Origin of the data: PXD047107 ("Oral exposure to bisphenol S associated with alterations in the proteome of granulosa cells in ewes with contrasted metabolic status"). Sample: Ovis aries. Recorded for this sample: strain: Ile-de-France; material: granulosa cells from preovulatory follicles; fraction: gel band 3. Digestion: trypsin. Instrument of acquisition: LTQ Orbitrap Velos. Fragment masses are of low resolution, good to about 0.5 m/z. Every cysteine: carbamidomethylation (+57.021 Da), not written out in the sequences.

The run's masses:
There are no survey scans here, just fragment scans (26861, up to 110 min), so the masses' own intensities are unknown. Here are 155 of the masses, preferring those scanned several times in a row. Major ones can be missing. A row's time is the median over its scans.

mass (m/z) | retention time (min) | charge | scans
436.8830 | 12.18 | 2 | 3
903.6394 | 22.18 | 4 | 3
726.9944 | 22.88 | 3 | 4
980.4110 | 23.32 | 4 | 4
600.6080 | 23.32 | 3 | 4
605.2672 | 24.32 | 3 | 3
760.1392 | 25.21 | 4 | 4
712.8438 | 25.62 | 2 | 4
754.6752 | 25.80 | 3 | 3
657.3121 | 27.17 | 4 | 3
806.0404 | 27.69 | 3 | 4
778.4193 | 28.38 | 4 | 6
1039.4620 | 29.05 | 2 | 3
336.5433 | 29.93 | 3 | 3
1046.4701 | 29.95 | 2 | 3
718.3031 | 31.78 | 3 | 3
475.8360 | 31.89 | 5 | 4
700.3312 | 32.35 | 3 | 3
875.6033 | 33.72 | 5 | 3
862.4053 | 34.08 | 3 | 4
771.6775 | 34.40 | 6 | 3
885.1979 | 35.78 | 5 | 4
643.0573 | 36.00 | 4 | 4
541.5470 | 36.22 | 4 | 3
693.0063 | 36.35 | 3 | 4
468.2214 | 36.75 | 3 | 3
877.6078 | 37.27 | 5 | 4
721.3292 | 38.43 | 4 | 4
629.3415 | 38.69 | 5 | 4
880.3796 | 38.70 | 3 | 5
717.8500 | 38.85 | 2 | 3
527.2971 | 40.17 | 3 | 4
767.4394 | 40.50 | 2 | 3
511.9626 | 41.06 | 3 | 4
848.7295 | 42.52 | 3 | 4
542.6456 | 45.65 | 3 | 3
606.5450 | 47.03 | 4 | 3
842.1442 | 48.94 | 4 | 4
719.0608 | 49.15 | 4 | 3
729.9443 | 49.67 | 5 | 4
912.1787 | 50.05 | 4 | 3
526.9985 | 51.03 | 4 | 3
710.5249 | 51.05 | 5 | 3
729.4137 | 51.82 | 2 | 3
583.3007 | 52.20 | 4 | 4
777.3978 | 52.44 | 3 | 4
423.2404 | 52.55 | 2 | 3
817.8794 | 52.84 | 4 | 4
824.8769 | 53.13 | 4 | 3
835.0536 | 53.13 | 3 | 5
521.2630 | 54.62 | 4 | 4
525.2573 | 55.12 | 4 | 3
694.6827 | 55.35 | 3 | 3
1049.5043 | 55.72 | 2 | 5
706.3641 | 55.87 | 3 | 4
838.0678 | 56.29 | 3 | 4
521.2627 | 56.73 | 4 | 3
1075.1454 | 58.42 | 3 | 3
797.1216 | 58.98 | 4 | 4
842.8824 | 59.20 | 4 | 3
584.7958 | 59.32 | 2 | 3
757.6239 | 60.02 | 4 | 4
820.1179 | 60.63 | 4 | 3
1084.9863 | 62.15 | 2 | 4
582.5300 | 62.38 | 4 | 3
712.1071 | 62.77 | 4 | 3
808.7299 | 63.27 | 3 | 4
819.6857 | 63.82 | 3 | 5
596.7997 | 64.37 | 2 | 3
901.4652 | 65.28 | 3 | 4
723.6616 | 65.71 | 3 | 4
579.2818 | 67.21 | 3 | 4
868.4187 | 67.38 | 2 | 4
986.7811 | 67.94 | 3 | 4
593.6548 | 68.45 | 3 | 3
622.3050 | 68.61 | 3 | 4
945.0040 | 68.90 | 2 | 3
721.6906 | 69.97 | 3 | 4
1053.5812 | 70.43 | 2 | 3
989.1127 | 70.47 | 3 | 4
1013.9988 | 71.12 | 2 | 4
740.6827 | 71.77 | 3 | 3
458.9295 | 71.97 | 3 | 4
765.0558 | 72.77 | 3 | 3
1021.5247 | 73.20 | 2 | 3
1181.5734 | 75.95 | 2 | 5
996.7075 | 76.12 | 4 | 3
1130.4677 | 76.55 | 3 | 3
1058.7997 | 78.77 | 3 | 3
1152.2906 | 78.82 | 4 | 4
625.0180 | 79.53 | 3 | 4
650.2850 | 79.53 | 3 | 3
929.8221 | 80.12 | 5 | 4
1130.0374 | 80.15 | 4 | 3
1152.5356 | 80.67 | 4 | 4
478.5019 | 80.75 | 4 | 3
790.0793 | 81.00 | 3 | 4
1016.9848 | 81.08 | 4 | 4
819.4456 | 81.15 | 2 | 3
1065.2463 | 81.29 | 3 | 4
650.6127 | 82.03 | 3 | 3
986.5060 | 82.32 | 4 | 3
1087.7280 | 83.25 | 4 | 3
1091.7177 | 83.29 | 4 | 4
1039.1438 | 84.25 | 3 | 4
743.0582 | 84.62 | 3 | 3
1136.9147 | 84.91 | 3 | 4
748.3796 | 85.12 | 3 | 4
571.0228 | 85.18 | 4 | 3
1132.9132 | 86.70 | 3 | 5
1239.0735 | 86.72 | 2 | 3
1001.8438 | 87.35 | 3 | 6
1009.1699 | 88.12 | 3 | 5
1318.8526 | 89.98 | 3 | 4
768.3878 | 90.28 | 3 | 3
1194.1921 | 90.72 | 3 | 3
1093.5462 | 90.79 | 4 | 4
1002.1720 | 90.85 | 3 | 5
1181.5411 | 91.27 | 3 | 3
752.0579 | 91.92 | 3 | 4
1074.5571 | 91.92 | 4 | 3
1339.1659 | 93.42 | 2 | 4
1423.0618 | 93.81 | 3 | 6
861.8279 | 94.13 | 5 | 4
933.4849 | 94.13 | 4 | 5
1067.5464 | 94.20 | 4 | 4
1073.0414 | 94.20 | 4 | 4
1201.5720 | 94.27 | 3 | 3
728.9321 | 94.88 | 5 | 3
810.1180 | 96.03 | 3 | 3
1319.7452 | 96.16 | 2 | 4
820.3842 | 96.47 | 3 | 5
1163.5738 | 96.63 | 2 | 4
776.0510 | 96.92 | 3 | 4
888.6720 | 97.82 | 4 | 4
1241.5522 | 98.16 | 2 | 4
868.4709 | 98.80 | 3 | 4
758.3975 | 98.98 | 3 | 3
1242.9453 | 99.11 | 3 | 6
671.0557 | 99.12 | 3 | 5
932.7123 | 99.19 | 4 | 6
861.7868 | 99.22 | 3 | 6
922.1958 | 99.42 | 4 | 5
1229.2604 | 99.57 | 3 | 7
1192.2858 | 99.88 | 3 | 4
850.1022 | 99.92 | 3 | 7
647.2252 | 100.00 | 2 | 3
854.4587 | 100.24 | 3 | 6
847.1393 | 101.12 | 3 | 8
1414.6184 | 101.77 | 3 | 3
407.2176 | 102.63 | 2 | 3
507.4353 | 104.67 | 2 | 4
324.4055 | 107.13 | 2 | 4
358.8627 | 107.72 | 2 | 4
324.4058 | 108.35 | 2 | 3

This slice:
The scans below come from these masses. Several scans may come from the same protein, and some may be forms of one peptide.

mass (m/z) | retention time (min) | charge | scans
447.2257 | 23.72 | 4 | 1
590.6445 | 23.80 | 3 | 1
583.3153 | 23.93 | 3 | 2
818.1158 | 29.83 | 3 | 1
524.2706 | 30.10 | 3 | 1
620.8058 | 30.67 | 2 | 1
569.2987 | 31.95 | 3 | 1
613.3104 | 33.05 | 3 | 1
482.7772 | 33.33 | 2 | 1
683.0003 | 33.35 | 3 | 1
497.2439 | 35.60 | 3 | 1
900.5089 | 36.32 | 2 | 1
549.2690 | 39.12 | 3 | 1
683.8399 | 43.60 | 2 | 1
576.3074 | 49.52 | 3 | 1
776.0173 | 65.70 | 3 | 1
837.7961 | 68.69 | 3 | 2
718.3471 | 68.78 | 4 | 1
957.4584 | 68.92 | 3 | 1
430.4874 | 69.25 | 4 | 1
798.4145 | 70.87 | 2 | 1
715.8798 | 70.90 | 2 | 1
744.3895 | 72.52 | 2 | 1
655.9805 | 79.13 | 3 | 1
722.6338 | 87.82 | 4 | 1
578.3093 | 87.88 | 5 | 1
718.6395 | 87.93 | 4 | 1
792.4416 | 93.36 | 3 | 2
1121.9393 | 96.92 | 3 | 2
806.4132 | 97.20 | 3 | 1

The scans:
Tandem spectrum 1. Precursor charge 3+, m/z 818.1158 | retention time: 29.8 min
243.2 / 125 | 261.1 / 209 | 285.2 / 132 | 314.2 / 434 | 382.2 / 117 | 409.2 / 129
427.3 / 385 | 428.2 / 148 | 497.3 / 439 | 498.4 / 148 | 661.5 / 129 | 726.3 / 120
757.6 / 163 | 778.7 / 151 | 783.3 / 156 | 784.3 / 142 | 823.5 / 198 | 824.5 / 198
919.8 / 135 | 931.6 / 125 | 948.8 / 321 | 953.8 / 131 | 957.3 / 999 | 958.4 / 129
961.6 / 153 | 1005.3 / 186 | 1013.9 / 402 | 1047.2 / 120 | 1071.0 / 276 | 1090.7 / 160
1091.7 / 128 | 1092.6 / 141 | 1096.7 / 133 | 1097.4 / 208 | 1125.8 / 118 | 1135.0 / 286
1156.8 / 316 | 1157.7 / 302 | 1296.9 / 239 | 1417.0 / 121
Identified fragments:
y2 261.1
y4 497.3
y6 726.3
y7 823.5
y10 1156.8
y18++ 957.3
y19++ 1013.9
y21++ 1135.0
b3 314.2
b4 427.3
b8 783.3
b13 1296.9
b20++ 1047.2
b21++ 1096.7
y2-H2O 243.2
y21-H2O++ 1125.8
b4-H2O 409.2
b4 13C 428.2
y4 13C 498.4
Putative IDs:
1. AIEILGGELGSKKPVHPNDHVNK (99%)
Source protein: Fumarate hydratase, mitochondrial (FH, C5IWV1)

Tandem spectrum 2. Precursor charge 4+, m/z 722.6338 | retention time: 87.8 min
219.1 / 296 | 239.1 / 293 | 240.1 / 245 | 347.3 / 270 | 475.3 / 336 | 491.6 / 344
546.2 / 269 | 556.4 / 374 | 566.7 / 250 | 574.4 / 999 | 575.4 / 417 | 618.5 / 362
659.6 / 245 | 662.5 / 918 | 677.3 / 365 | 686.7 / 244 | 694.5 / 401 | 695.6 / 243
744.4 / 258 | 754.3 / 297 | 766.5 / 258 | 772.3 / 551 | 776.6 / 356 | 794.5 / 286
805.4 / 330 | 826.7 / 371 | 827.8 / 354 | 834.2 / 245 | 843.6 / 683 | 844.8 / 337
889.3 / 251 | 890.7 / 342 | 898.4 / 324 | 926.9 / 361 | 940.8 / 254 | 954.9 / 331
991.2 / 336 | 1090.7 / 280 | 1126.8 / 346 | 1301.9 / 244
Identified fragments: none made
Putative IDs: no confident match

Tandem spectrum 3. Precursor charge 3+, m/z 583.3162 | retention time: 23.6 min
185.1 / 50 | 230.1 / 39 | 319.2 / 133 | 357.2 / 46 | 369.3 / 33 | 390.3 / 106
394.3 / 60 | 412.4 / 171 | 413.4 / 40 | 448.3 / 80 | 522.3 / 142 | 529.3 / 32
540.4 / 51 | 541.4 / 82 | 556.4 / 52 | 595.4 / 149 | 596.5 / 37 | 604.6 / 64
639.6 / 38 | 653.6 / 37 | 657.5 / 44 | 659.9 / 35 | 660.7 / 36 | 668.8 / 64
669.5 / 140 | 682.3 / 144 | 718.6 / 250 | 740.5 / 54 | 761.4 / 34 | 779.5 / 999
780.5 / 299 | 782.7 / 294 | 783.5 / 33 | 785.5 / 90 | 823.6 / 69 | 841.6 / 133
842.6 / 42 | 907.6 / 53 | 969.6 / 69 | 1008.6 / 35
Identified fragments:
y3 319.2
y4 448.3
y5 595.4
y6 682.3
y7 779.5
y7++ 390.3
y8 907.6
y9 1008.6
y10++ 540.4
y11++ 604.6
y12++ 668.8
y13++ 718.6
y14++ 782.7
y14+++ 522.3
b2 185.1
b4 412.4
b5 541.4
b6 669.5
b7 740.5
b8 841.6
b9 969.6
y7-H2O 761.4
y12-H2O++ 659.9
b4-H2O 394.3
b8-H2O 823.6
b4 13C 413.4
y5 13C 596.5
y7 13C 780.5
b8 13C 842.6
Putative IDs:
1. AIKVEQATKPSFESGR (99%)
Source protein: RRM domain-containing protein (JEQ12_020339, A0A6P3TFY8)

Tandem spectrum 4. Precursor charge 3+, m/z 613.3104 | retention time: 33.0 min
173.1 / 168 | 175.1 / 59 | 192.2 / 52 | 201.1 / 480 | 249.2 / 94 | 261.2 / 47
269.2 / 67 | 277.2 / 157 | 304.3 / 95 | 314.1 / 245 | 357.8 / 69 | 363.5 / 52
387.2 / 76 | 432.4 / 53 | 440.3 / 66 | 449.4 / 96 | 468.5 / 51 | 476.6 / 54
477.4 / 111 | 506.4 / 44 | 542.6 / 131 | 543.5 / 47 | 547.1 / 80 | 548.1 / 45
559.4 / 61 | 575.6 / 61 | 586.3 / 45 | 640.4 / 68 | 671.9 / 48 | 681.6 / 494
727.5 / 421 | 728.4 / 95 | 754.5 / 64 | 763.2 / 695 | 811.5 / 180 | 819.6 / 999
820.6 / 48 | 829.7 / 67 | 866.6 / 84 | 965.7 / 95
Identified fragments:
y1 175.1
y3 387.2
y7 727.5
y10++ 542.6
y12++ 681.6
y13++ 763.2
y14++ 819.6
b2 201.1
b3 314.1
b4 477.4
b5 640.4
b6 754.5
y4-H2O 468.5
y8-NH3 866.6
a2 173.1
a4 449.4
y7 13C 728.4
Putative IDs:
1. TVIYYNSNRPSGVPDR (98%)
Source protein: Ig-like domain-containing protein (JEQ12_007500, A0A835ZZR0)

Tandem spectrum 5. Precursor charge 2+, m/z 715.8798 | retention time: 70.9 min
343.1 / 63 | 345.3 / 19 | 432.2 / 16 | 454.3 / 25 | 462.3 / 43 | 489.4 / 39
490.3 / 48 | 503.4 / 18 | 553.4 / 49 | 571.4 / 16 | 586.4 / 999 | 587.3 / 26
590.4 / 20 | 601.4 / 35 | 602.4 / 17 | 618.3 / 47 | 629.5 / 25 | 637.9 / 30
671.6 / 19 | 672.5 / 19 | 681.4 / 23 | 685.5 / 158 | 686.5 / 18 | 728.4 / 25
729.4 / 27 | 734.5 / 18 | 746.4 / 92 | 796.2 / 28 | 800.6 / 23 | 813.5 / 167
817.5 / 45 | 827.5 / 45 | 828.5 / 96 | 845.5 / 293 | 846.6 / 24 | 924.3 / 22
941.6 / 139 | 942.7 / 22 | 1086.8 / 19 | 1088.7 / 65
Identified fragments:
y3 345.3
y5 489.4
y6 586.4
y7 685.5
y8 813.5
y9 941.6
y10 1088.7
y11++ 637.9
b4 490.3
b5 618.3
b6 746.4
b7 845.5
b5-NH3 601.4
b6-H2O 728.4
b6-NH3 729.4
b7-H2O 827.5
b7-NH3 828.5
a4 462.3
a5 590.4
a7 817.5
y6 13C 587.3
b5-NH3 13C 602.4
y7 13C 686.5
b7 13C 846.6
Putative IDs:
1. VGWFQQVPGSGLR (99%)
Source protein: a variant or close relative of Ig-like domain-containing protein (JEQ12_007500, A0A835ZZR0)

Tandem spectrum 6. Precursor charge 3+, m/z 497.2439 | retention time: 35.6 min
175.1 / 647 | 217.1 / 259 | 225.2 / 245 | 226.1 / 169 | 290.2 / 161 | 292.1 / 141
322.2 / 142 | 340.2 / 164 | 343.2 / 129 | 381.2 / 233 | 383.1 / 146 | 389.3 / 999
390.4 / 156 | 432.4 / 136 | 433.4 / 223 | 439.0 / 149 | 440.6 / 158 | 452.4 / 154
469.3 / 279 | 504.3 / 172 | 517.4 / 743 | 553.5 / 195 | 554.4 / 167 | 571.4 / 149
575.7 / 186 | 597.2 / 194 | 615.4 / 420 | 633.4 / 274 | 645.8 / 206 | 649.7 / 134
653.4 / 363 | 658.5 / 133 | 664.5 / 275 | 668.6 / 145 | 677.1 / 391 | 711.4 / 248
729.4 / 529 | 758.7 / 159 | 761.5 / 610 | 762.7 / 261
Identified fragments:
y1 175.1
y2 290.2
y3 389.3
y4 517.4
y5 664.5
y6 761.5
y6++ 381.2
y10++ 633.4
y11++ 677.1
b2 225.2
b3 340.2
b5 615.4
b6 729.4
b11++ 658.5
b4-H2O 469.3
y3 13C 390.4
y6 13C 762.7
Putative IDs:
1. HSDFQNPFKVDR (99%)
Source protein: Meiosis inhibitor protein 1 (JEQ12_015186, A0A836AKK8)

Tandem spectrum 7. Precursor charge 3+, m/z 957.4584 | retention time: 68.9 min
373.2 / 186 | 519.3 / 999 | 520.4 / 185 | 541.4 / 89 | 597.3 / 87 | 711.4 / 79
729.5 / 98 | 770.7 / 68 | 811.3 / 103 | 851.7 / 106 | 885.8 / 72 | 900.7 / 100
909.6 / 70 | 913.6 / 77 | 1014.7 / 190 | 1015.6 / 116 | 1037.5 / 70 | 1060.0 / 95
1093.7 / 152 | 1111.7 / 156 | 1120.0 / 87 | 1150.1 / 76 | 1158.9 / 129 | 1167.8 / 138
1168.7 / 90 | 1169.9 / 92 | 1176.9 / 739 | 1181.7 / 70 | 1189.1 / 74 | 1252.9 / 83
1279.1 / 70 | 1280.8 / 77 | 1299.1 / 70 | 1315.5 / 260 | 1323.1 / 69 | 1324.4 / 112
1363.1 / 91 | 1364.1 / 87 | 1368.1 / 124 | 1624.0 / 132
Identified fragments:
y4 519.3
y8 909.6
y10 1169.9
y15++ 885.8
b6 729.5
b14++ 851.7
b20++ 1176.9
b23++ 1363.1
y11-H2O 1280.8
b5-H2O 597.3
b6-H2O 711.4
b20-H2O++ 1167.8
b18-H2O++ or b18-NH3++ 1060.0
y19-H2O++ or y19-NH3++ 1120.0
b11 or y22-NH3++ 1315.5
y4 13C 520.4
Putative IDs:
1. HSDFQNPFKVDRTEFISSTDPFQK (90%)
Source protein: Meiosis inhibitor protein 1 (JEQ12_015186, A0A836AKK8)

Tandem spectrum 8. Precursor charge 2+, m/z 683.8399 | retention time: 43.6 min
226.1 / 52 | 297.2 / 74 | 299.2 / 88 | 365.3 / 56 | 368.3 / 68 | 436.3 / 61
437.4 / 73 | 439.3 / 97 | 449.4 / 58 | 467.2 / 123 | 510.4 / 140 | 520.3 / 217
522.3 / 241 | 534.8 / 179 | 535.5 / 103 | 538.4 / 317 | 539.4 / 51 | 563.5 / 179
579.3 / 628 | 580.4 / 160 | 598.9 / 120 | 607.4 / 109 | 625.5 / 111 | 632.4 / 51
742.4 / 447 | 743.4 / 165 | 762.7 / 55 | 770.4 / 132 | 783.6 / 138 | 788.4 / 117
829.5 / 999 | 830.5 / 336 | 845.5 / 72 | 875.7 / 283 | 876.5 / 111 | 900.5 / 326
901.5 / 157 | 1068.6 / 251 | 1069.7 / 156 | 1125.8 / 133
Identified fragments:
y4 522.3
y5 579.3
y6 742.4
y7 829.5
y8 900.5
y10 1068.6
y10++ 534.8
y11 1125.8
y11++ 563.5
y12++ 598.9
b4 299.2
b6 467.2
b7 538.4
b8 625.5
b9 788.4
b10 845.5
b6-H2O 449.4
b7-H2O 520.3
b8-H2O 607.4
b9-H2O 770.4
a5 368.3
a6 439.3
a7 510.4
b7 13C 539.4
y5 13C 580.4
y6 13C 743.4
y7 13C 830.5
y8 13C 901.5
y10 13C 1069.7
Putative IDs:
1. GLAGPAASYGPYSR (99%)
Source protein: Forkhead box L2 (FOXL2, A0AC11BG13)

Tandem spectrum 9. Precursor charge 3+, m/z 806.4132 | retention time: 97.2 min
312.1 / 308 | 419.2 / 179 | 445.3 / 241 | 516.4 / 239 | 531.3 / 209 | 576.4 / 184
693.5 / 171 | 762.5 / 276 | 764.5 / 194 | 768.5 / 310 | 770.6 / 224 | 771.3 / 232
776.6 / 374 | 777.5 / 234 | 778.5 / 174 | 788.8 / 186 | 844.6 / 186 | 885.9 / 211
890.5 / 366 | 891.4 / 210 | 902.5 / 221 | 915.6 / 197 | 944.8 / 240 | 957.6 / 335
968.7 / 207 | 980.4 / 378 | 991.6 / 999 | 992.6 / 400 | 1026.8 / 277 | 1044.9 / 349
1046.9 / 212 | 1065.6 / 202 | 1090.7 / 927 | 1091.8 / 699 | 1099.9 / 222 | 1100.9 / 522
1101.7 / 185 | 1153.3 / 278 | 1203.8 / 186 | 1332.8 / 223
Identified fragments:
y4 445.3
y5 516.4
y7 776.6
y8 890.5
y9 991.6
y10 1090.7
y11 1203.8
y12 1332.8
y17++ 944.8
y18++ 980.4
y19++ 1044.9
b8 844.6
b9 957.6
b14++ 764.5
y7 13C 777.5
y8 13C 891.4
y9 13C 992.6
y10 13C 1091.8
Putative IDs:
1. ISEEADAKLKEIVTNFLAGFEA and a sodium ion in place of a proton (+21.982 Da), position not fixed by the fragments (90%)
Source protein: ATP synthase subunit alpha (JEQ12_012011, A0A8N7XJ64)

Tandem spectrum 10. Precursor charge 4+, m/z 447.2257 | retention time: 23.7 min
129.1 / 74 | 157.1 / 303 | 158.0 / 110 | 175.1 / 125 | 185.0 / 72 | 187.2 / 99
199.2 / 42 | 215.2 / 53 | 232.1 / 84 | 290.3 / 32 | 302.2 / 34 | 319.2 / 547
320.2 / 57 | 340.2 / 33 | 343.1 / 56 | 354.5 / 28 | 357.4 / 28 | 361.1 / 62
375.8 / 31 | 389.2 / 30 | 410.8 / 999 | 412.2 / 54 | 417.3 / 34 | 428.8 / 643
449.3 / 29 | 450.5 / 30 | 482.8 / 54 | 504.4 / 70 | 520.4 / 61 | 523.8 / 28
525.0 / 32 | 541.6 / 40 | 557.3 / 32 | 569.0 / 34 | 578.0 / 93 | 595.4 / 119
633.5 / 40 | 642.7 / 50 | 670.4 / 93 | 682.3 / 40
Compared with scan 3, the neutral mass is about 37.95 Da heavier. Shared peaks include that scan's b2, b4, y3 and y6.
Identified fragments:
y1 175.1
y2 232.1
y3 319.2
y6 682.3
b2 185.0
b4 412.2
b9++ 504.4
a2 or y1-H2O 157.1
y5 or y11-H2O++ 595.4
Putative IDs:
1. AIKVEQATKPSFESGR with a calcium ion in place of two protons (+37.947 Da) (unlocalised) (90%)
Source protein: RRM domain-containing protein (JEQ12_020339, A0A6P3TFY8)

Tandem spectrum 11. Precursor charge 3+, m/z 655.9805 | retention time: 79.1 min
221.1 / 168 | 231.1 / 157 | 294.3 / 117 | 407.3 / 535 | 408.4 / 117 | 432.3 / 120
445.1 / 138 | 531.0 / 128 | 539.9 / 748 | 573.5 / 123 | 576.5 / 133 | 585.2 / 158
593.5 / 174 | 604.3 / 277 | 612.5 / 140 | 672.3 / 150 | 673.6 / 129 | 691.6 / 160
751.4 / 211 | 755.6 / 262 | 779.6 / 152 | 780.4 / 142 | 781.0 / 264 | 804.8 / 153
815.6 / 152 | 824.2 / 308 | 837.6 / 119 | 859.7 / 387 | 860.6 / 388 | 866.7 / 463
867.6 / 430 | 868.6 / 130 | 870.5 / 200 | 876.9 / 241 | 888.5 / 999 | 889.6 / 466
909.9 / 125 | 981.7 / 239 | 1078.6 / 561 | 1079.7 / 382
Identified fragments:
y2 294.3
y3 407.3
y5 593.5
y6 779.6
y7 866.7
y8 981.7
y9 1078.6
y9++ 539.9
y12++ 755.6
y13++ 824.2
y14++ 859.7
y14+++ 573.5
y15++ 909.9
b5 604.3
b6 751.4
b7 888.5
b7++ 445.1
y9-H2O++ 531.0
b2-H2O 231.1
b7-H2O 870.5
y3 13C 408.4
b7 13C 889.6
y9 13C 1079.7
Putative IDs:
1. FTAHFFHPDSWADLFK (99%)
Source protein: Alpha-L-fucosidase 1 (FUCA1, A0AC11BM53)

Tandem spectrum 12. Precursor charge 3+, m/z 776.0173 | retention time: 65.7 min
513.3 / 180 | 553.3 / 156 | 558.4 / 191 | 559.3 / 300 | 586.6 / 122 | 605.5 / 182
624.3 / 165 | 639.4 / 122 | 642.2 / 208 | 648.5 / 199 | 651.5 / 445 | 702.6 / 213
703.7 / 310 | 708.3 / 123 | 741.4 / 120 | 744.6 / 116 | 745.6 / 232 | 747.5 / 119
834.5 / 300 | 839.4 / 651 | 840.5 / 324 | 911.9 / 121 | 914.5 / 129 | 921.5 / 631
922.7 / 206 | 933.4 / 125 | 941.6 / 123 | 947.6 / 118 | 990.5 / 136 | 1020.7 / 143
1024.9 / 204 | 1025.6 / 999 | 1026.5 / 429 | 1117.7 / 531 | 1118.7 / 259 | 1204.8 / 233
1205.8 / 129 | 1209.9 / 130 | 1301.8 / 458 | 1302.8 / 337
Identified fragments:
y5 648.5
y6 834.5
y7 921.5
y8 1020.7
y9 1117.7
y9++ 559.3
y10 1204.8
y11 1301.8
y11++ 651.5
y12++ 744.6
y15++ 933.4
b5 624.3
b7 839.4
b8 1025.6
b8++ 513.3
b10++ 605.5
b12++ 703.7
b7 13C 840.5
y7 13C 922.7
y9 13C 1118.7
y10 13C 1205.8
y11 13C 1302.8
Putative IDs:
1. HHEGYTNWPSPVSWNWNSK (99%)
Source protein: Alpha-L-fucosidase 1 (FUCA1, A0AC11BM53)

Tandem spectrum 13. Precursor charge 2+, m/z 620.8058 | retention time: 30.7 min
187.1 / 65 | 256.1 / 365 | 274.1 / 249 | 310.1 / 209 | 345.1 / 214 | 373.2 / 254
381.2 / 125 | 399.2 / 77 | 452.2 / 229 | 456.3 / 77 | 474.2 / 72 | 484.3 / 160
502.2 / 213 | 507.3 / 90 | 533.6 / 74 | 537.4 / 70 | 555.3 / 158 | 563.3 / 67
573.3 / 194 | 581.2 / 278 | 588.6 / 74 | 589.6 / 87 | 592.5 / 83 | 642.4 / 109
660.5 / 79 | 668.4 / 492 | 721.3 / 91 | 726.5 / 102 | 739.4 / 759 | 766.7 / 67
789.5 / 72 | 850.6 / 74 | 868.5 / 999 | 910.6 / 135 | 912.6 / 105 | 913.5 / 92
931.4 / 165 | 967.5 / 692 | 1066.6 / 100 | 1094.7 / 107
Identified fragments:
y2 310.1
y3 381.2
y4 452.2
y5 581.2
y6 668.4
y7 739.4
y8 868.5
y9 967.5
y10 1066.6
b3 274.1
b4 373.2
b5 502.2
b6 573.3
b7 660.5
b8 789.5
b10 931.4
y5-H2O 563.3
y7-H2O 721.3
b3-H2O 256.1
b5-H2O 484.3
b6-H2O 555.3
a5 474.2
Putative IDs:
1. SSVVEASEAAYK (99%)
Source protein: Tyrosine 3-monooxygenase/tryptophan 5-monooxygenase activation protein eta (YWHAH, A0AC11CMZ3)

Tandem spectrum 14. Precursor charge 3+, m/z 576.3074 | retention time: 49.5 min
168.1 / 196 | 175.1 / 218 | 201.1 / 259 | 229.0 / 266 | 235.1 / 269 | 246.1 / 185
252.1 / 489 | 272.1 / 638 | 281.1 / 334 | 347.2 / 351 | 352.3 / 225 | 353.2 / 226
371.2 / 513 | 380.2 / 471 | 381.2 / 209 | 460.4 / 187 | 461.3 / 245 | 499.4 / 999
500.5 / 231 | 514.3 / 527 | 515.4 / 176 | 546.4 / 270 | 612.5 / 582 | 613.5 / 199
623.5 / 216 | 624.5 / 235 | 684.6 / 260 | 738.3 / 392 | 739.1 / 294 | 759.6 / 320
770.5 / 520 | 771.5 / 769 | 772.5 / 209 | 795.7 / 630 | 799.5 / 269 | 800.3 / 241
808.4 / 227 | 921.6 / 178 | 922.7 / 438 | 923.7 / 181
Identified fragments:
y1 175.1
y2 272.1
y3 371.2
y4 499.4
y5 612.5
y6 759.6
y6++ 380.2
y7++ 460.4
y12++ 738.3
y13++ 795.7
b2 252.1
b7 808.4
y3-H2O 353.2
b2-NH3 235.1
b3-H2O 347.2
y4 13C 500.5
y5 13C 613.5
Putative IDs:
1. HNLSLNECFIKVPR (99%)
Source protein: Forkhead box L2 (FOXL2, A0AC11BG13)

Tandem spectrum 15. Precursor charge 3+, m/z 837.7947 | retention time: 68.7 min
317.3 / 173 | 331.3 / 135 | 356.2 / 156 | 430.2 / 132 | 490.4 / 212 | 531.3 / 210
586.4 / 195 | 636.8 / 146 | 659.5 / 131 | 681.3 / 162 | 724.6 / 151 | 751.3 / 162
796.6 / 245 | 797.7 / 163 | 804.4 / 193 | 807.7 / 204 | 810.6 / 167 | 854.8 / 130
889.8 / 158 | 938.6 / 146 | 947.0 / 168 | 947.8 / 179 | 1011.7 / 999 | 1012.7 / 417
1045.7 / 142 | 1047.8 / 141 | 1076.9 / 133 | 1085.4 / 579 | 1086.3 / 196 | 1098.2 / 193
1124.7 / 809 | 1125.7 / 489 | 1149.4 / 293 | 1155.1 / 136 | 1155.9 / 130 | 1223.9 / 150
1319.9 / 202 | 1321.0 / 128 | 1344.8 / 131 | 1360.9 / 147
Identified fragments:
y3 317.3
y5 531.3
y6 659.5
y7 796.6
y10 1124.7
y11 1223.9
y12 1360.9
y12++ 681.3
y13++ 724.6
y15++ 854.8
y17++ 947.0
y19++ 1085.4
y20++ 1149.4
b4 490.4
b7 804.4
b13++ 751.3
b19++ 1098.2
b20++ 1155.1
y9 or y18++ 1011.7
y7 13C 797.7
y10 13C 1125.7
Putative IDs:
1. ITKFENAFLSHVISQHQTLLGK (90%)
2. ITKFENAFLSHVISQHQALLSK (10%)
More than one sequence is compatible with the scan.
Source protein: ATP synthase subunit alpha (JEQ12_012011, A0A8N7XJ64)

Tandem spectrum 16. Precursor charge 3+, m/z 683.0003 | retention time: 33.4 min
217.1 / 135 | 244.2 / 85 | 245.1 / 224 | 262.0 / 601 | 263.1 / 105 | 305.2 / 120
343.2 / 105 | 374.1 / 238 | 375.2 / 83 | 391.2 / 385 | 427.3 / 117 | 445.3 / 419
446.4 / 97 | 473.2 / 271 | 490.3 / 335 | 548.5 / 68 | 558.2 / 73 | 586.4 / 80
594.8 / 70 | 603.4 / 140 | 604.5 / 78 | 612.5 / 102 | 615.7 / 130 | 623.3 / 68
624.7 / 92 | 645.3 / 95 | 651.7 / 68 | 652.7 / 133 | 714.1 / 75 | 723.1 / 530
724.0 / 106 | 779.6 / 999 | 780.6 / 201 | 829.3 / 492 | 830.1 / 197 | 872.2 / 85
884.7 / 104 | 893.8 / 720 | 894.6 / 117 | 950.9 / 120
Identified fragments:
y3 305.2
y5 548.5
y13++ 723.1
y14++ 779.6
y15++ 829.3
y16++ 893.8
b2 262.0
b3 391.2
b4 490.3
b5 603.4
b15++ 872.2
y6-H2O 645.3
b2-H2O 244.2
b2-NH3 245.1
b4-NH3 473.2
b5-NH3 586.4
y11++ or b16+++ 615.7
b17++ or y17++ 950.9
Putative IDs:
1. FNEVITNPQGHFDKDTGK (90%)
Source protein: C1q domain-containing protein (JEQ12_010128, A0A836D9E9)

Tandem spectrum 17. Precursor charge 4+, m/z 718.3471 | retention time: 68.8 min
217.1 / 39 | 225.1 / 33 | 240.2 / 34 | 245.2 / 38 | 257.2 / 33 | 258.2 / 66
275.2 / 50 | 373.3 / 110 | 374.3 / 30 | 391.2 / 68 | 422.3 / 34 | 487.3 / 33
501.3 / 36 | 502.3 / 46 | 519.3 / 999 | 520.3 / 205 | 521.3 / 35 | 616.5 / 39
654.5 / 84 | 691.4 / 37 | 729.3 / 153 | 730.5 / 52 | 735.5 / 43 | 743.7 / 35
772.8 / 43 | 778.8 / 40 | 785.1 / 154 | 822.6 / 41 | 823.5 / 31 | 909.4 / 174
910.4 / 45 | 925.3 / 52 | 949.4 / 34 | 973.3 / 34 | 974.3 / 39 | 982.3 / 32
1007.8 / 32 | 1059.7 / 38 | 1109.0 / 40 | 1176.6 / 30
The same neutral mass as scan 7, in a different charge state and at about the same time. Recurring here: that scan's b6, b20++, y4 and y8.
Identified fragments:
y2 275.2
y3 422.3
y4 519.3
y6 735.5
y7 822.6
y8 909.4
b2 225.1
b6 729.3
b20++ 1176.6
b20+++ 785.1
y2-H2O 257.2
y2-NH3 258.2
y4-H2O 501.3
y4-NH3 502.3
y4 13C 520.3
b6 13C 730.5
y8 13C 910.4
Putative IDs:
1. HSDFQNPFKVDRTEFISSTDPFQK (99%)
Source protein: Meiosis inhibitor protein 1 (JEQ12_015186, A0A836AKK8)

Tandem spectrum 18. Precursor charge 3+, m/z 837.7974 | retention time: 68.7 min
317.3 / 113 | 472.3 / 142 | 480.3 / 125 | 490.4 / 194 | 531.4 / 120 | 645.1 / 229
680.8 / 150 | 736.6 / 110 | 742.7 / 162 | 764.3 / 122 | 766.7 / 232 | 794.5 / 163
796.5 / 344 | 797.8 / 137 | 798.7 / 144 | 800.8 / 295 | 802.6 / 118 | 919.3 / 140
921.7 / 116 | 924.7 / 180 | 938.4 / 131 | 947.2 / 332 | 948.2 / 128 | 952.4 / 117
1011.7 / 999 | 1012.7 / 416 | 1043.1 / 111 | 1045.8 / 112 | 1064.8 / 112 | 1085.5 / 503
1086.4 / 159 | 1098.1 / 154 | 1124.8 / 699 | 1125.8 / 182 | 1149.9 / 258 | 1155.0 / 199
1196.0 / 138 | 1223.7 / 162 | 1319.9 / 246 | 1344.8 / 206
Same precursor as scan 15 and at about the same time. The peaks in common include scan 15's y3, y5, y7, y10, y11, y12++, y17++ and y19++.
Identified fragments:
y3 317.3
y5 531.4
y7 796.5
y8 924.7
y10 1124.8
y11 1223.7
y12++ 680.8
y17++ 947.2
y19++ 1085.5
y20+++ 766.7
b4 490.4
b9 1064.8
b11++ 645.1
b14++ 794.5
b19++ 1098.1
b20++ 1155.0
b4-H2O 472.3
y9 or y18++ 1011.7
y10 13C 1125.8
Putative IDs:
1. ITKFENAFLSHVISQHQTLLGK (95%)
Source protein: ATP synthase subunit alpha (JEQ12_012011, A0A8N7XJ64)

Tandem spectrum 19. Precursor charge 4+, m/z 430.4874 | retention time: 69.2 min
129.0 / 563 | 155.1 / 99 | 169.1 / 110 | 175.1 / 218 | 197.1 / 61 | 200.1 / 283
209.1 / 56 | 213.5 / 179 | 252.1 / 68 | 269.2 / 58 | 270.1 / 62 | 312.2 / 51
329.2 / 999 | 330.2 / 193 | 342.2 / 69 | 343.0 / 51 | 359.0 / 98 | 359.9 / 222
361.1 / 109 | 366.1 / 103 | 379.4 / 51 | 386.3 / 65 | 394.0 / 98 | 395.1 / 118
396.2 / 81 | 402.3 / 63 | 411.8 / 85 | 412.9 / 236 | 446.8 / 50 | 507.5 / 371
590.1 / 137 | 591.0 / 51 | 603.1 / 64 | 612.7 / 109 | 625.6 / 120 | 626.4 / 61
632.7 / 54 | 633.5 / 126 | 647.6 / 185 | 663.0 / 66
Identified fragments: none made
Putative IDs: unidentified

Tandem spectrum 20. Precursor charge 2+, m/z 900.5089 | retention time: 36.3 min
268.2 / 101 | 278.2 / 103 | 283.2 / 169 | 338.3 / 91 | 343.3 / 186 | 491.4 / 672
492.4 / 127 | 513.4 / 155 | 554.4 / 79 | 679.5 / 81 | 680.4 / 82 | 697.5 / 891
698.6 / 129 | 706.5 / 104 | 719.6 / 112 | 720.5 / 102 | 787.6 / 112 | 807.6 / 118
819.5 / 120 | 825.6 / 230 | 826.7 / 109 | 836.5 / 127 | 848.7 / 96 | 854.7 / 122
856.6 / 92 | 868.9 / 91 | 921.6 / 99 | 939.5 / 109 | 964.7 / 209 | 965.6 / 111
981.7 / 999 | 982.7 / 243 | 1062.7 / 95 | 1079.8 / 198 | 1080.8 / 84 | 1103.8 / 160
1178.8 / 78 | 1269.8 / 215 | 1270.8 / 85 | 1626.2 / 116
Identified fragments:
y3 343.3
y5 513.4
y7 697.5
y9 981.7
b4 491.4
b7 819.5
b9 1103.8
y7-H2O 679.5
y7-NH3 680.4
y8-NH3 836.5
y9-NH3 964.7
y11-NH3 1178.8
b11-H2O 1269.8
b4 13C 492.4
y7 13C 698.6
y9-NH3 13C 965.6
y9 13C 982.7
b11-H2O 13C 1270.8
Putative IDs:
1. TLIYNVN[Deamidated]KRPSGIPAR (90%)
Source protein: Ig-like domain-containing protein (JEQ12_007519, A0A836CVC6)

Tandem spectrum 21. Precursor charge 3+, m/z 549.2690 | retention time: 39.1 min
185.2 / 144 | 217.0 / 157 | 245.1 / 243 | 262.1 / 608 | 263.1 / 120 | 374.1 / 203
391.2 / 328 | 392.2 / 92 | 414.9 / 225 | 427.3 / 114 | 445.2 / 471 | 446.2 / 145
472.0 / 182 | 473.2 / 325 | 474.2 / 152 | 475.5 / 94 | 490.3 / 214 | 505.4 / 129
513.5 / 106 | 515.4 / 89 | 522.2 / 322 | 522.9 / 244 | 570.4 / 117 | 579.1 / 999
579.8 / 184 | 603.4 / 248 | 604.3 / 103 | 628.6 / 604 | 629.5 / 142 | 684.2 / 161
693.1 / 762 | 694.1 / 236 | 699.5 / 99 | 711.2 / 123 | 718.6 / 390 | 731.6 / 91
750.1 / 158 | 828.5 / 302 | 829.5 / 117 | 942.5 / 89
Compared with scan 16, the neutral mass is about 401.19 Da lighter. The peaks in common include that scan's b3 and b4. Shifted by that mass, divided by the ion's charge: that scan's y14++ to 579.1 (y10++ here), y15++ to 628.6 (y11++ here).
Identified fragments:
y7 828.5
y7++ 414.9
y8 942.5
y8++ 472.0
y10++ 579.1
y11++ 628.6
y13++ 750.1
b3 391.2
b4 490.3
b3-NH3 374.1
b2 or y2 262.1
b9-H2O++ or y9-H2O++ 513.5
y9++ or b9++ 522.2
y5 or b5 603.4
y12++ or b12++ 693.1
y7 13C 829.5
Putative IDs:
1. FNEVITNPQGHFDK (99%)
Source protein: C1q domain-containing protein (JEQ12_010128, A0A836D9E9)

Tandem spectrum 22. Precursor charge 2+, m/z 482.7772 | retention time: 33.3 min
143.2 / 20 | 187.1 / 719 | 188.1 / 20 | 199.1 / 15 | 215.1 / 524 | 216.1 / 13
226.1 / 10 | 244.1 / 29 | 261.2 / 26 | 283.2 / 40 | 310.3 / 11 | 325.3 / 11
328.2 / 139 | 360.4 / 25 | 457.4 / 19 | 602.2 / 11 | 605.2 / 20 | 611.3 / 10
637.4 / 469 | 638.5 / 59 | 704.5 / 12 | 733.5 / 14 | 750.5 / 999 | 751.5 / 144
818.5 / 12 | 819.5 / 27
Identified fragments:
y2 261.2
y3 360.4
y5 637.4
y6 750.5
b2 215.1
b3 328.2
b5 605.2
b7 818.5
y2-NH3 244.1
a2 187.1
y5 13C 638.5
y6 13C 751.5
Putative IDs:
1. TLIYNVNK (99%)
Source protein: Ig-like domain-containing protein (JEQ12_007519, A0A836CVC6)

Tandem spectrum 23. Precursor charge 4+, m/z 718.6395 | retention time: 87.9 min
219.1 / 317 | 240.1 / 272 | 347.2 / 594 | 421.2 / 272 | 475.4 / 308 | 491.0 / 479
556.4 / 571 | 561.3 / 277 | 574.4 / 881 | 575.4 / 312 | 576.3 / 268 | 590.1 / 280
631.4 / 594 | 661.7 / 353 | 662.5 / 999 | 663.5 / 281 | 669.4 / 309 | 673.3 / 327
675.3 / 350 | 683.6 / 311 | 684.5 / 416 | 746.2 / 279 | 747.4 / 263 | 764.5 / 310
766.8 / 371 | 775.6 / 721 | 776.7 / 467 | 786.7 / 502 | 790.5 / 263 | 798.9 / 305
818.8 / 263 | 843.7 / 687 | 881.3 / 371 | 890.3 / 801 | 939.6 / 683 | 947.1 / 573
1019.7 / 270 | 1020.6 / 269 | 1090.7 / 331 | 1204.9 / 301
Identified fragments: none made
Putative IDs: no reliable match

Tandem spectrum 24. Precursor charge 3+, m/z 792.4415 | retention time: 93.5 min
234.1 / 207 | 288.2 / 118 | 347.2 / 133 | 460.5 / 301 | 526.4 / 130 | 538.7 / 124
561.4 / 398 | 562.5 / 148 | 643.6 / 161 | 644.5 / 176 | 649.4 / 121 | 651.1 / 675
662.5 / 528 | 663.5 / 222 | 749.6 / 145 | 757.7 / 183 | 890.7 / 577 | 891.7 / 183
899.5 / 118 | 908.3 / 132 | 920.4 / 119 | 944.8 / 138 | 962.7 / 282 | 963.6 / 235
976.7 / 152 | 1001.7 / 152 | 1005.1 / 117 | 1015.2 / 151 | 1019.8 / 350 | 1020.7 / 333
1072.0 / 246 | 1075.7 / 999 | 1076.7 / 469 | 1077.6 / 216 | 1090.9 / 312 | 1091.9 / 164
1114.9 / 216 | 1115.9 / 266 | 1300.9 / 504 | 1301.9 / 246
Identified fragments:
y2 234.1
y3 347.2
y4 460.5
y5 561.4
y6 662.5
y8 890.7
y9 1019.8
y12 1300.9
y12++ 651.1
b9 962.7
b10 1075.7
b10++ 538.7
b12++ 643.6
b17++ 908.3
b19++ 1015.2
b20++ 1072.0
y6-H2O 644.5
y9-H2O 1001.7
b9-H2O 944.8
y5 13C 562.5
y6 13C 663.5
y8 13C 891.7
b10 13C 1076.7
y12 13C 1301.9
Putative IDs:
1. VPTAHLEDVLPLAEDITTILSK (99%)
Source protein: GC vitamin D binding protein (GC, A0AC11ANI3)

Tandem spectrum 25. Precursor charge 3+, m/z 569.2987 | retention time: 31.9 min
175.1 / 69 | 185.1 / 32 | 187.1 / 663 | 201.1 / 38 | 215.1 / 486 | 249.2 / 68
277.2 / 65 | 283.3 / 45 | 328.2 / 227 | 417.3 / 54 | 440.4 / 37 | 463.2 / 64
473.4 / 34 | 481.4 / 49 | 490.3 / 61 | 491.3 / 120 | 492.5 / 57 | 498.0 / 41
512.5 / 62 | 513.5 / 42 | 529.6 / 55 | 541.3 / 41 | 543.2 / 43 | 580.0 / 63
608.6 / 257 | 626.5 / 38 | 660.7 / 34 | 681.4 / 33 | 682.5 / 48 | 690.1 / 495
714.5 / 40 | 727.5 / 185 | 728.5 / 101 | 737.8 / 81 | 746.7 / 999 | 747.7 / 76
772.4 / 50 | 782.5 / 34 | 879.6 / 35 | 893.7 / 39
Identified fragments:
y1 175.1
y7 727.5
y11++ 580.0
y12++ 608.6
y13++ 690.1
y14++ 746.7
b2 215.1
b3 328.2
b4 491.3
b9++ 490.3
a2 187.1
a4 463.2
y14-NH3++ or y14-H2O++ 737.8
y7 13C 728.5
Putative IDs:
1. TIIYGTSSRPSGVPDR (99%)
Source protein: Ig-like domain-containing protein (JEQ12_007500, A0A835ZZR0)

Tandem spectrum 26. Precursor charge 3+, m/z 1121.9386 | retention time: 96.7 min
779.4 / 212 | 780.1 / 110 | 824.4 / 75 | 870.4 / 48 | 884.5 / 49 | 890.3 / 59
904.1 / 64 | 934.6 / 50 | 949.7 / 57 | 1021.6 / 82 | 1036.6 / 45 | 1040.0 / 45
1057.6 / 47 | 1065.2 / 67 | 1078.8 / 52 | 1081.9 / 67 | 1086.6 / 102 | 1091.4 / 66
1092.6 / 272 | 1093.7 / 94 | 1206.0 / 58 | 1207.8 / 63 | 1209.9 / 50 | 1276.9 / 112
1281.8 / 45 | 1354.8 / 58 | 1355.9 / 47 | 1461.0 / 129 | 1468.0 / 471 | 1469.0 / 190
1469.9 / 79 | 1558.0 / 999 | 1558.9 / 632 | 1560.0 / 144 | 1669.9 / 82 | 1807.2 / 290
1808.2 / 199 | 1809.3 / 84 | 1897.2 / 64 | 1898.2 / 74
Identified fragments:
y9 1092.6
y10 1206.0
y11 1276.9
y13 1461.0
y14 1558.0
y14++ 779.4
y17 1897.2
y24+++ 890.3
b11 1207.8
b12 1354.8
b13 1468.0
b16 1807.2
b16++ 904.1
y9 13C 1093.7
b12 13C 1355.9
b13 13C 1469.0
y14 13C 1558.9
b16 13C 1808.2
y17 13C 1898.2
Putative IDs:
1. WSPNPDKGLLVFLPELPPSALPTEFAWTIK (90%)
Source protein: Alpha-L-fucosidase 1 (FUCA1, A0AC11BM53)

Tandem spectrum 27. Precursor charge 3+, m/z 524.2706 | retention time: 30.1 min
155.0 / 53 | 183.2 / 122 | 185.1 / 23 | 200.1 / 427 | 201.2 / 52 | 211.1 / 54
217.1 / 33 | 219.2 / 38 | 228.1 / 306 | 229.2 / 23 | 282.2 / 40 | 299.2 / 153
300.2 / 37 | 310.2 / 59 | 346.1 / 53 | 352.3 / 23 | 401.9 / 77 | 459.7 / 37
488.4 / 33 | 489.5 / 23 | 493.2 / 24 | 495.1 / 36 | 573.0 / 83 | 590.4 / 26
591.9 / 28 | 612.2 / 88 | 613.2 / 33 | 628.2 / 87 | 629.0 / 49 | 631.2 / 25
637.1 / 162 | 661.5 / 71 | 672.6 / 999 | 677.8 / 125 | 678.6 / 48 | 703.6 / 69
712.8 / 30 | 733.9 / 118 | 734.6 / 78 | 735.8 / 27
Identified fragments:
y2 310.2
y6++ 401.9
y9++ 573.0
y10++ 637.1
y11++ 672.6
b2 228.1
b3 299.2
b3-NH3 282.2
a2 200.1
y10-H2O++ or y10-NH3++ 628.2
Putative IDs:
1. NLAQLNDVHQQYK (99%)
Source protein: Meiosis inhibitor protein 1 (JEQ12_015186, A0A836AKK8)

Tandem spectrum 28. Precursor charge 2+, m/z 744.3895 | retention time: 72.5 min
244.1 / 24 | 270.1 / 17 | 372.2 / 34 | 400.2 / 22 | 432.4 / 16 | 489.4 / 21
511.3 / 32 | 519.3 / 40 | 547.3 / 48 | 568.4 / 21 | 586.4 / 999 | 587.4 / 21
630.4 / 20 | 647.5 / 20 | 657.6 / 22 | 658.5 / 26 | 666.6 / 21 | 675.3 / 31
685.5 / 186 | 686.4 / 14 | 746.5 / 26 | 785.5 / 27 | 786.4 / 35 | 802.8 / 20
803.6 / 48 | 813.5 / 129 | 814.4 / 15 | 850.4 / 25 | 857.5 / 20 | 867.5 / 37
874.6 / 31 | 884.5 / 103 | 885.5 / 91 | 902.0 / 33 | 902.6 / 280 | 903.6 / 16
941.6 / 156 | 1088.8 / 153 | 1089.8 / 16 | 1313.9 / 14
Against scan 5, the neutral mass is about 57.02 Da heavier. Recurring here: that scan's y5, y6, y7, y8, y9 and y10. Moved by the same mass, divided by the ion's charge: scan 5's b4 to 547.3 (b5 here), b5 to 675.3 (b6 here), b6 to 803.6 (b7 here), b7 to 902.6 (b8 here), y11++ to 666.6 (y12++ here).
Identified fragments:
y4 432.4
y5 489.4
y6 586.4
y7 685.5
y8 813.5
y9 941.6
y10 1088.8
y12++ 666.6
b4 400.2
b5 547.3
b6 675.3
b7 803.6
b8 902.6
y6-H2O 568.4
b6-NH3 658.5
b7-H2O 785.5
b7-NH3 786.4
b8-H2O 884.5
a4 372.2
a5 519.3
a8 874.6
y6 13C 587.4
y7 13C 686.4
y8 13C 814.4
b8 13C 903.6
y10 13C 1089.8
Putative IDs:
1. GVGWFQQVPGSGLR (99%)
Source protein: a variant or close relative of Ig-like domain-containing protein (JEQ12_007500, A0A835ZZR0)

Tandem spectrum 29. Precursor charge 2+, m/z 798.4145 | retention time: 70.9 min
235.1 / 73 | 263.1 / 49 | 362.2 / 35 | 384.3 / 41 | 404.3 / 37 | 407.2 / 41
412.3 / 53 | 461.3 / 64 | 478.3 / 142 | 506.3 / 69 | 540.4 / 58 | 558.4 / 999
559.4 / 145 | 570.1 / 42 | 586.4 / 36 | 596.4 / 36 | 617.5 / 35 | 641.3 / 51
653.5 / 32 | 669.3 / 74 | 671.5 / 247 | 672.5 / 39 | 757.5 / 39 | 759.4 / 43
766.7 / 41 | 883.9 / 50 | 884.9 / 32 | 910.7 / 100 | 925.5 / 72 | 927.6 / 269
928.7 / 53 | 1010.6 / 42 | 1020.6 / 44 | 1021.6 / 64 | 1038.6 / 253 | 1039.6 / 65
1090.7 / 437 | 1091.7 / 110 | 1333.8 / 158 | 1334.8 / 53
Identified fragments:
y4 404.3
y5 461.3
y6 558.4
y7 671.5
y9 927.6
y10 1090.7
y12 1333.8
b2 263.1
b4 506.3
b5 669.3
b7 925.5
b8 1038.6
y6-H2O 540.4
y7-H2O 653.5
y9-NH3 910.7
b8-H2O 1020.6
b8-NH3 1021.6
a2 235.1
a4 478.3
a5 641.3
a8 1010.6
y6 13C 559.4
y7 13C 672.5
y9 13C 928.7
b8 13C 1039.6
y10 13C 1091.7
y12 13C 1334.8
Putative IDs:
1. YVGWYQQLPGSGLK (99%)
Source protein: Ig-like domain-containing protein (JEQ12_007500, A0A835ZZR0)

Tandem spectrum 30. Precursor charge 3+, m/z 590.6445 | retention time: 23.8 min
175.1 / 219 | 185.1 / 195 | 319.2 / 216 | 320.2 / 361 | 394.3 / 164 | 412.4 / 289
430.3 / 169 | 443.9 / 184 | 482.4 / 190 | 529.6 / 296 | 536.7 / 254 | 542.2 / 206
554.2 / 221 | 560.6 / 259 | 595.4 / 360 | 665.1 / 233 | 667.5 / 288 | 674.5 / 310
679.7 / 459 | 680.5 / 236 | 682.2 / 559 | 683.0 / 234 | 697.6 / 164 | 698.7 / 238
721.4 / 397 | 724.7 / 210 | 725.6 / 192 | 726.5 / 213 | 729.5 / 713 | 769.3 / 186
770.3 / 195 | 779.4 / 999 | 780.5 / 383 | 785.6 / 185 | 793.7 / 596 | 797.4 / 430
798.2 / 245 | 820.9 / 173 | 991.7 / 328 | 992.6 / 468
Compared with scan 3, this peptide measures about 21.98 Da heavier. The peaks in common include that scan's b2, b4, y3, y5, y6 and y7. Moved by the same mass, divided by the ion's charge: that scan's b9 to 991.7, y12++ to 679.7, y13++ to 729.5, y14++ to 793.7, y14+++ to 529.6.
Identified fragments:
y1 175.1
y3 319.2
y5 595.4
y6 682.2
y7 779.4
y12++ 679.7
y13++ 729.5
y14++ 793.7
y14+++ 529.6
b2 185.1
b4 412.4
b9 991.7
b13++ 726.5
b14++ 770.3
y4-H2O 430.3
b4-H2O 394.3
b6-NH3 674.5
y6 13C 683.0
y7 13C 780.5
Putative IDs:
1. AIKVEQATKPSFESGR, carrying a sodium ion in place of a proton (+21.982 Da) at an undetermined site (90%)
Source protein: RRM domain-containing protein (JEQ12_020339, A0A6P3TFY8)

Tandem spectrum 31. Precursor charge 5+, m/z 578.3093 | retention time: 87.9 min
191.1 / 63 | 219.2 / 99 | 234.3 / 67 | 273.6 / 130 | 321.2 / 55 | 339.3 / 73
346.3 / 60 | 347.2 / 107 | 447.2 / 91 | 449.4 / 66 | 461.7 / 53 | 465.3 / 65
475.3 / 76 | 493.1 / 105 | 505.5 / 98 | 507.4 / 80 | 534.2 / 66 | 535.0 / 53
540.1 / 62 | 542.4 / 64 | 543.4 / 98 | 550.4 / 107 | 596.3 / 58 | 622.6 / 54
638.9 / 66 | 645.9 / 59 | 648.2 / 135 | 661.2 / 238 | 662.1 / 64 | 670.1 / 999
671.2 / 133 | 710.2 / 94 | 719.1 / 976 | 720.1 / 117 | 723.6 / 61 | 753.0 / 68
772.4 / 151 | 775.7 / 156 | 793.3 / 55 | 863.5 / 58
Identified fragments:
y2 234.3
y12++ 670.1
b2 219.2
b4 475.3
b7 772.4
b13++ 719.1
y5-H2O 543.4
b13-H2O++ 710.2
a2 191.1
y3 or b3 347.2
Putative IDs:
1. FAQKVPTAHLEDVLPLAEDITTILSK with a potassium ion in place of a proton (+37.956 Da); the site is not settled (40%)
2. another sequence or form (60%)
Source protein: GC vitamin D binding protein (GC, A0AC11ANI3), if the peptide is right

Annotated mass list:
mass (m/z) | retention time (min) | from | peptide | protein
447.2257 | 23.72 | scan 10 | AIKVEQATKPSFESGR + a calcium ion in place of two protons (+37.947 Da) (site open) | RRM domain-containing protein (A0A6P3TFY8)
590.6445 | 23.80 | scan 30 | AIKVEQATKPSFESGR with a sodium ion in place of a proton (+21.982 Da); the site is not settled | RRM domain-containing protein (A0A6P3TFY8)
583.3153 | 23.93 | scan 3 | AIKVEQATKPSFESGR | RRM domain-containing protein (A0A6P3TFY8)
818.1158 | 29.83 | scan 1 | AIEILGGELGSKKPVHPNDHVNK | Fumarate hydratase, mitochondrial (C5IWV1)
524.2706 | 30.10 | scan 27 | NLAQLNDVHQQYK | Meiosis inhibitor protein 1 (A0A836AKK8)
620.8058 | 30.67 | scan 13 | SSVVEASEAAYK | YWHAH
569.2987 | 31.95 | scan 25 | TIIYGTSSRPSGVPDR | Ig-like domain-containing protein (A0A835ZZR0)
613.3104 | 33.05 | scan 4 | TVIYYNSNRPSGVPDR | Ig-like domain-containing protein (A0A835ZZR0)
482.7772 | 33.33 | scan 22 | TLIYNVNK | Ig-like domain-containing protein (A0A836CVC6)
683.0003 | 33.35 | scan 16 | FNEVITNPQGHFDKDTGK | C1q domain-containing protein (A0A836D9E9)
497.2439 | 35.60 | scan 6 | HSDFQNPFKVDR | Meiosis inhibitor protein 1 (A0A836AKK8)
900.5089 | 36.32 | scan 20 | TLIYNVN[Deamidated]KRPSGIPAR | Ig-like domain-containing protein (A0A836CVC6)
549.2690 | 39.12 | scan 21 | FNEVITNPQGHFDK | C1q domain-containing protein (A0A836D9E9)
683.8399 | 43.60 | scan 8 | GLAGPAASYGPYSR | FOXL2
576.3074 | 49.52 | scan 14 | HNLSLNECFIKVPR | FOXL2
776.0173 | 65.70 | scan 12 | HHEGYTNWPSPVSWNWNSK | FUCA1
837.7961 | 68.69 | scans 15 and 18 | ITKFENAFLSHVISQHQTLLGK | ATP synthase subunit alpha (A0A8N7XJ64)
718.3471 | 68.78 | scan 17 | HSDFQNPFKVDRTEFISSTDPFQK | Meiosis inhibitor protein 1 (A0A836AKK8)
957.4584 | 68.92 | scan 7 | HSDFQNPFKVDRTEFISSTDPFQK | Meiosis inhibitor protein 1 (A0A836AKK8)
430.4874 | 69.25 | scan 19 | not assigned | -
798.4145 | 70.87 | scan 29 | YVGWYQQLPGSGLK | Ig-like domain-containing protein (A0A835ZZR0)
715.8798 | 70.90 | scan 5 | VGWFQQVPGSGLR | a variant or close relative of Ig-like domain-containing protein (A0A835ZZR0)
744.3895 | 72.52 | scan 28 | GVGWFQQVPGSGLR | a variant or close relative of Ig-like domain-containing protein (A0A835ZZR0)
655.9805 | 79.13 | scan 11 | FTAHFFHPDSWADLFK | FUCA1
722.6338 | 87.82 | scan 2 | not assigned | -
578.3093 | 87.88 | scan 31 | FAQKVPTAHLEDVLPLAEDITTILSK and a potassium ion in place of a proton (+37.956 Da), position not fixed by the fragments (only a guess) | GC vitamin D binding protein (A0AC11ANI3), if the peptide is right
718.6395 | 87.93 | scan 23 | not assigned | -
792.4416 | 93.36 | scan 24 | VPTAHLEDVLPLAEDITTILSK | GC vitamin D binding protein (A0AC11ANI3)
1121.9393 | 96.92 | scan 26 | WSPNPDKGLLVFLPELPPSALPTEFAWTIK | FUCA1
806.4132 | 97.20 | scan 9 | ISEEADAKLKEIVTNFLAGFEA plus a sodium ion in place of a proton (+21.982 Da), site not determined | ATP synthase subunit alpha (A0A8N7XJ64)

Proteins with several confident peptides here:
- Scans 4, 5, 25, 28 and 29: 5 peptides of Ig-like domain-containing protein (JEQ12_007500, A0A835ZZR0) or of its close relatives.
- Scans 6, 7, 17 and 27: 3 peptides of Meiosis inhibitor protein 1 (JEQ12_015186, A0A836AKK8). These scans cover residues 1315-1327 and 1438-1461 of its 1492 residues.
- Scans 8 and 14: 2 peptides of Forkhead box L2 (FOXL2, A0AC11BG13). These scans cover residues 105-118 and 248-261 of its 377 residues.
- Scans 9, 15 and 18: 2 peptides of ATP synthase subunit alpha (JEQ12_012011, A0A8N7XJ64). These scans cover residues 504-525 and 532-553 of its 553 residues.
- Scans 11, 12 and 26: 3 peptides of Alpha-L-fucosidase 1 (FUCA1, A0AC11BM53). These scans cover residues 114-129, 142-160 and 453-482 of its 487 residues.
- Scans 16 and 21: 2 peptides of C1q domain-containing protein (JEQ12_010128, A0A836D9E9). These scans cover residues 137-154 of its 242 residues.
- Scans 20 and 22: 2 peptides of Ig-like domain-containing protein (JEQ12_007519, A0A836CVC6). These scans cover residues 67-82 of its 443 residues.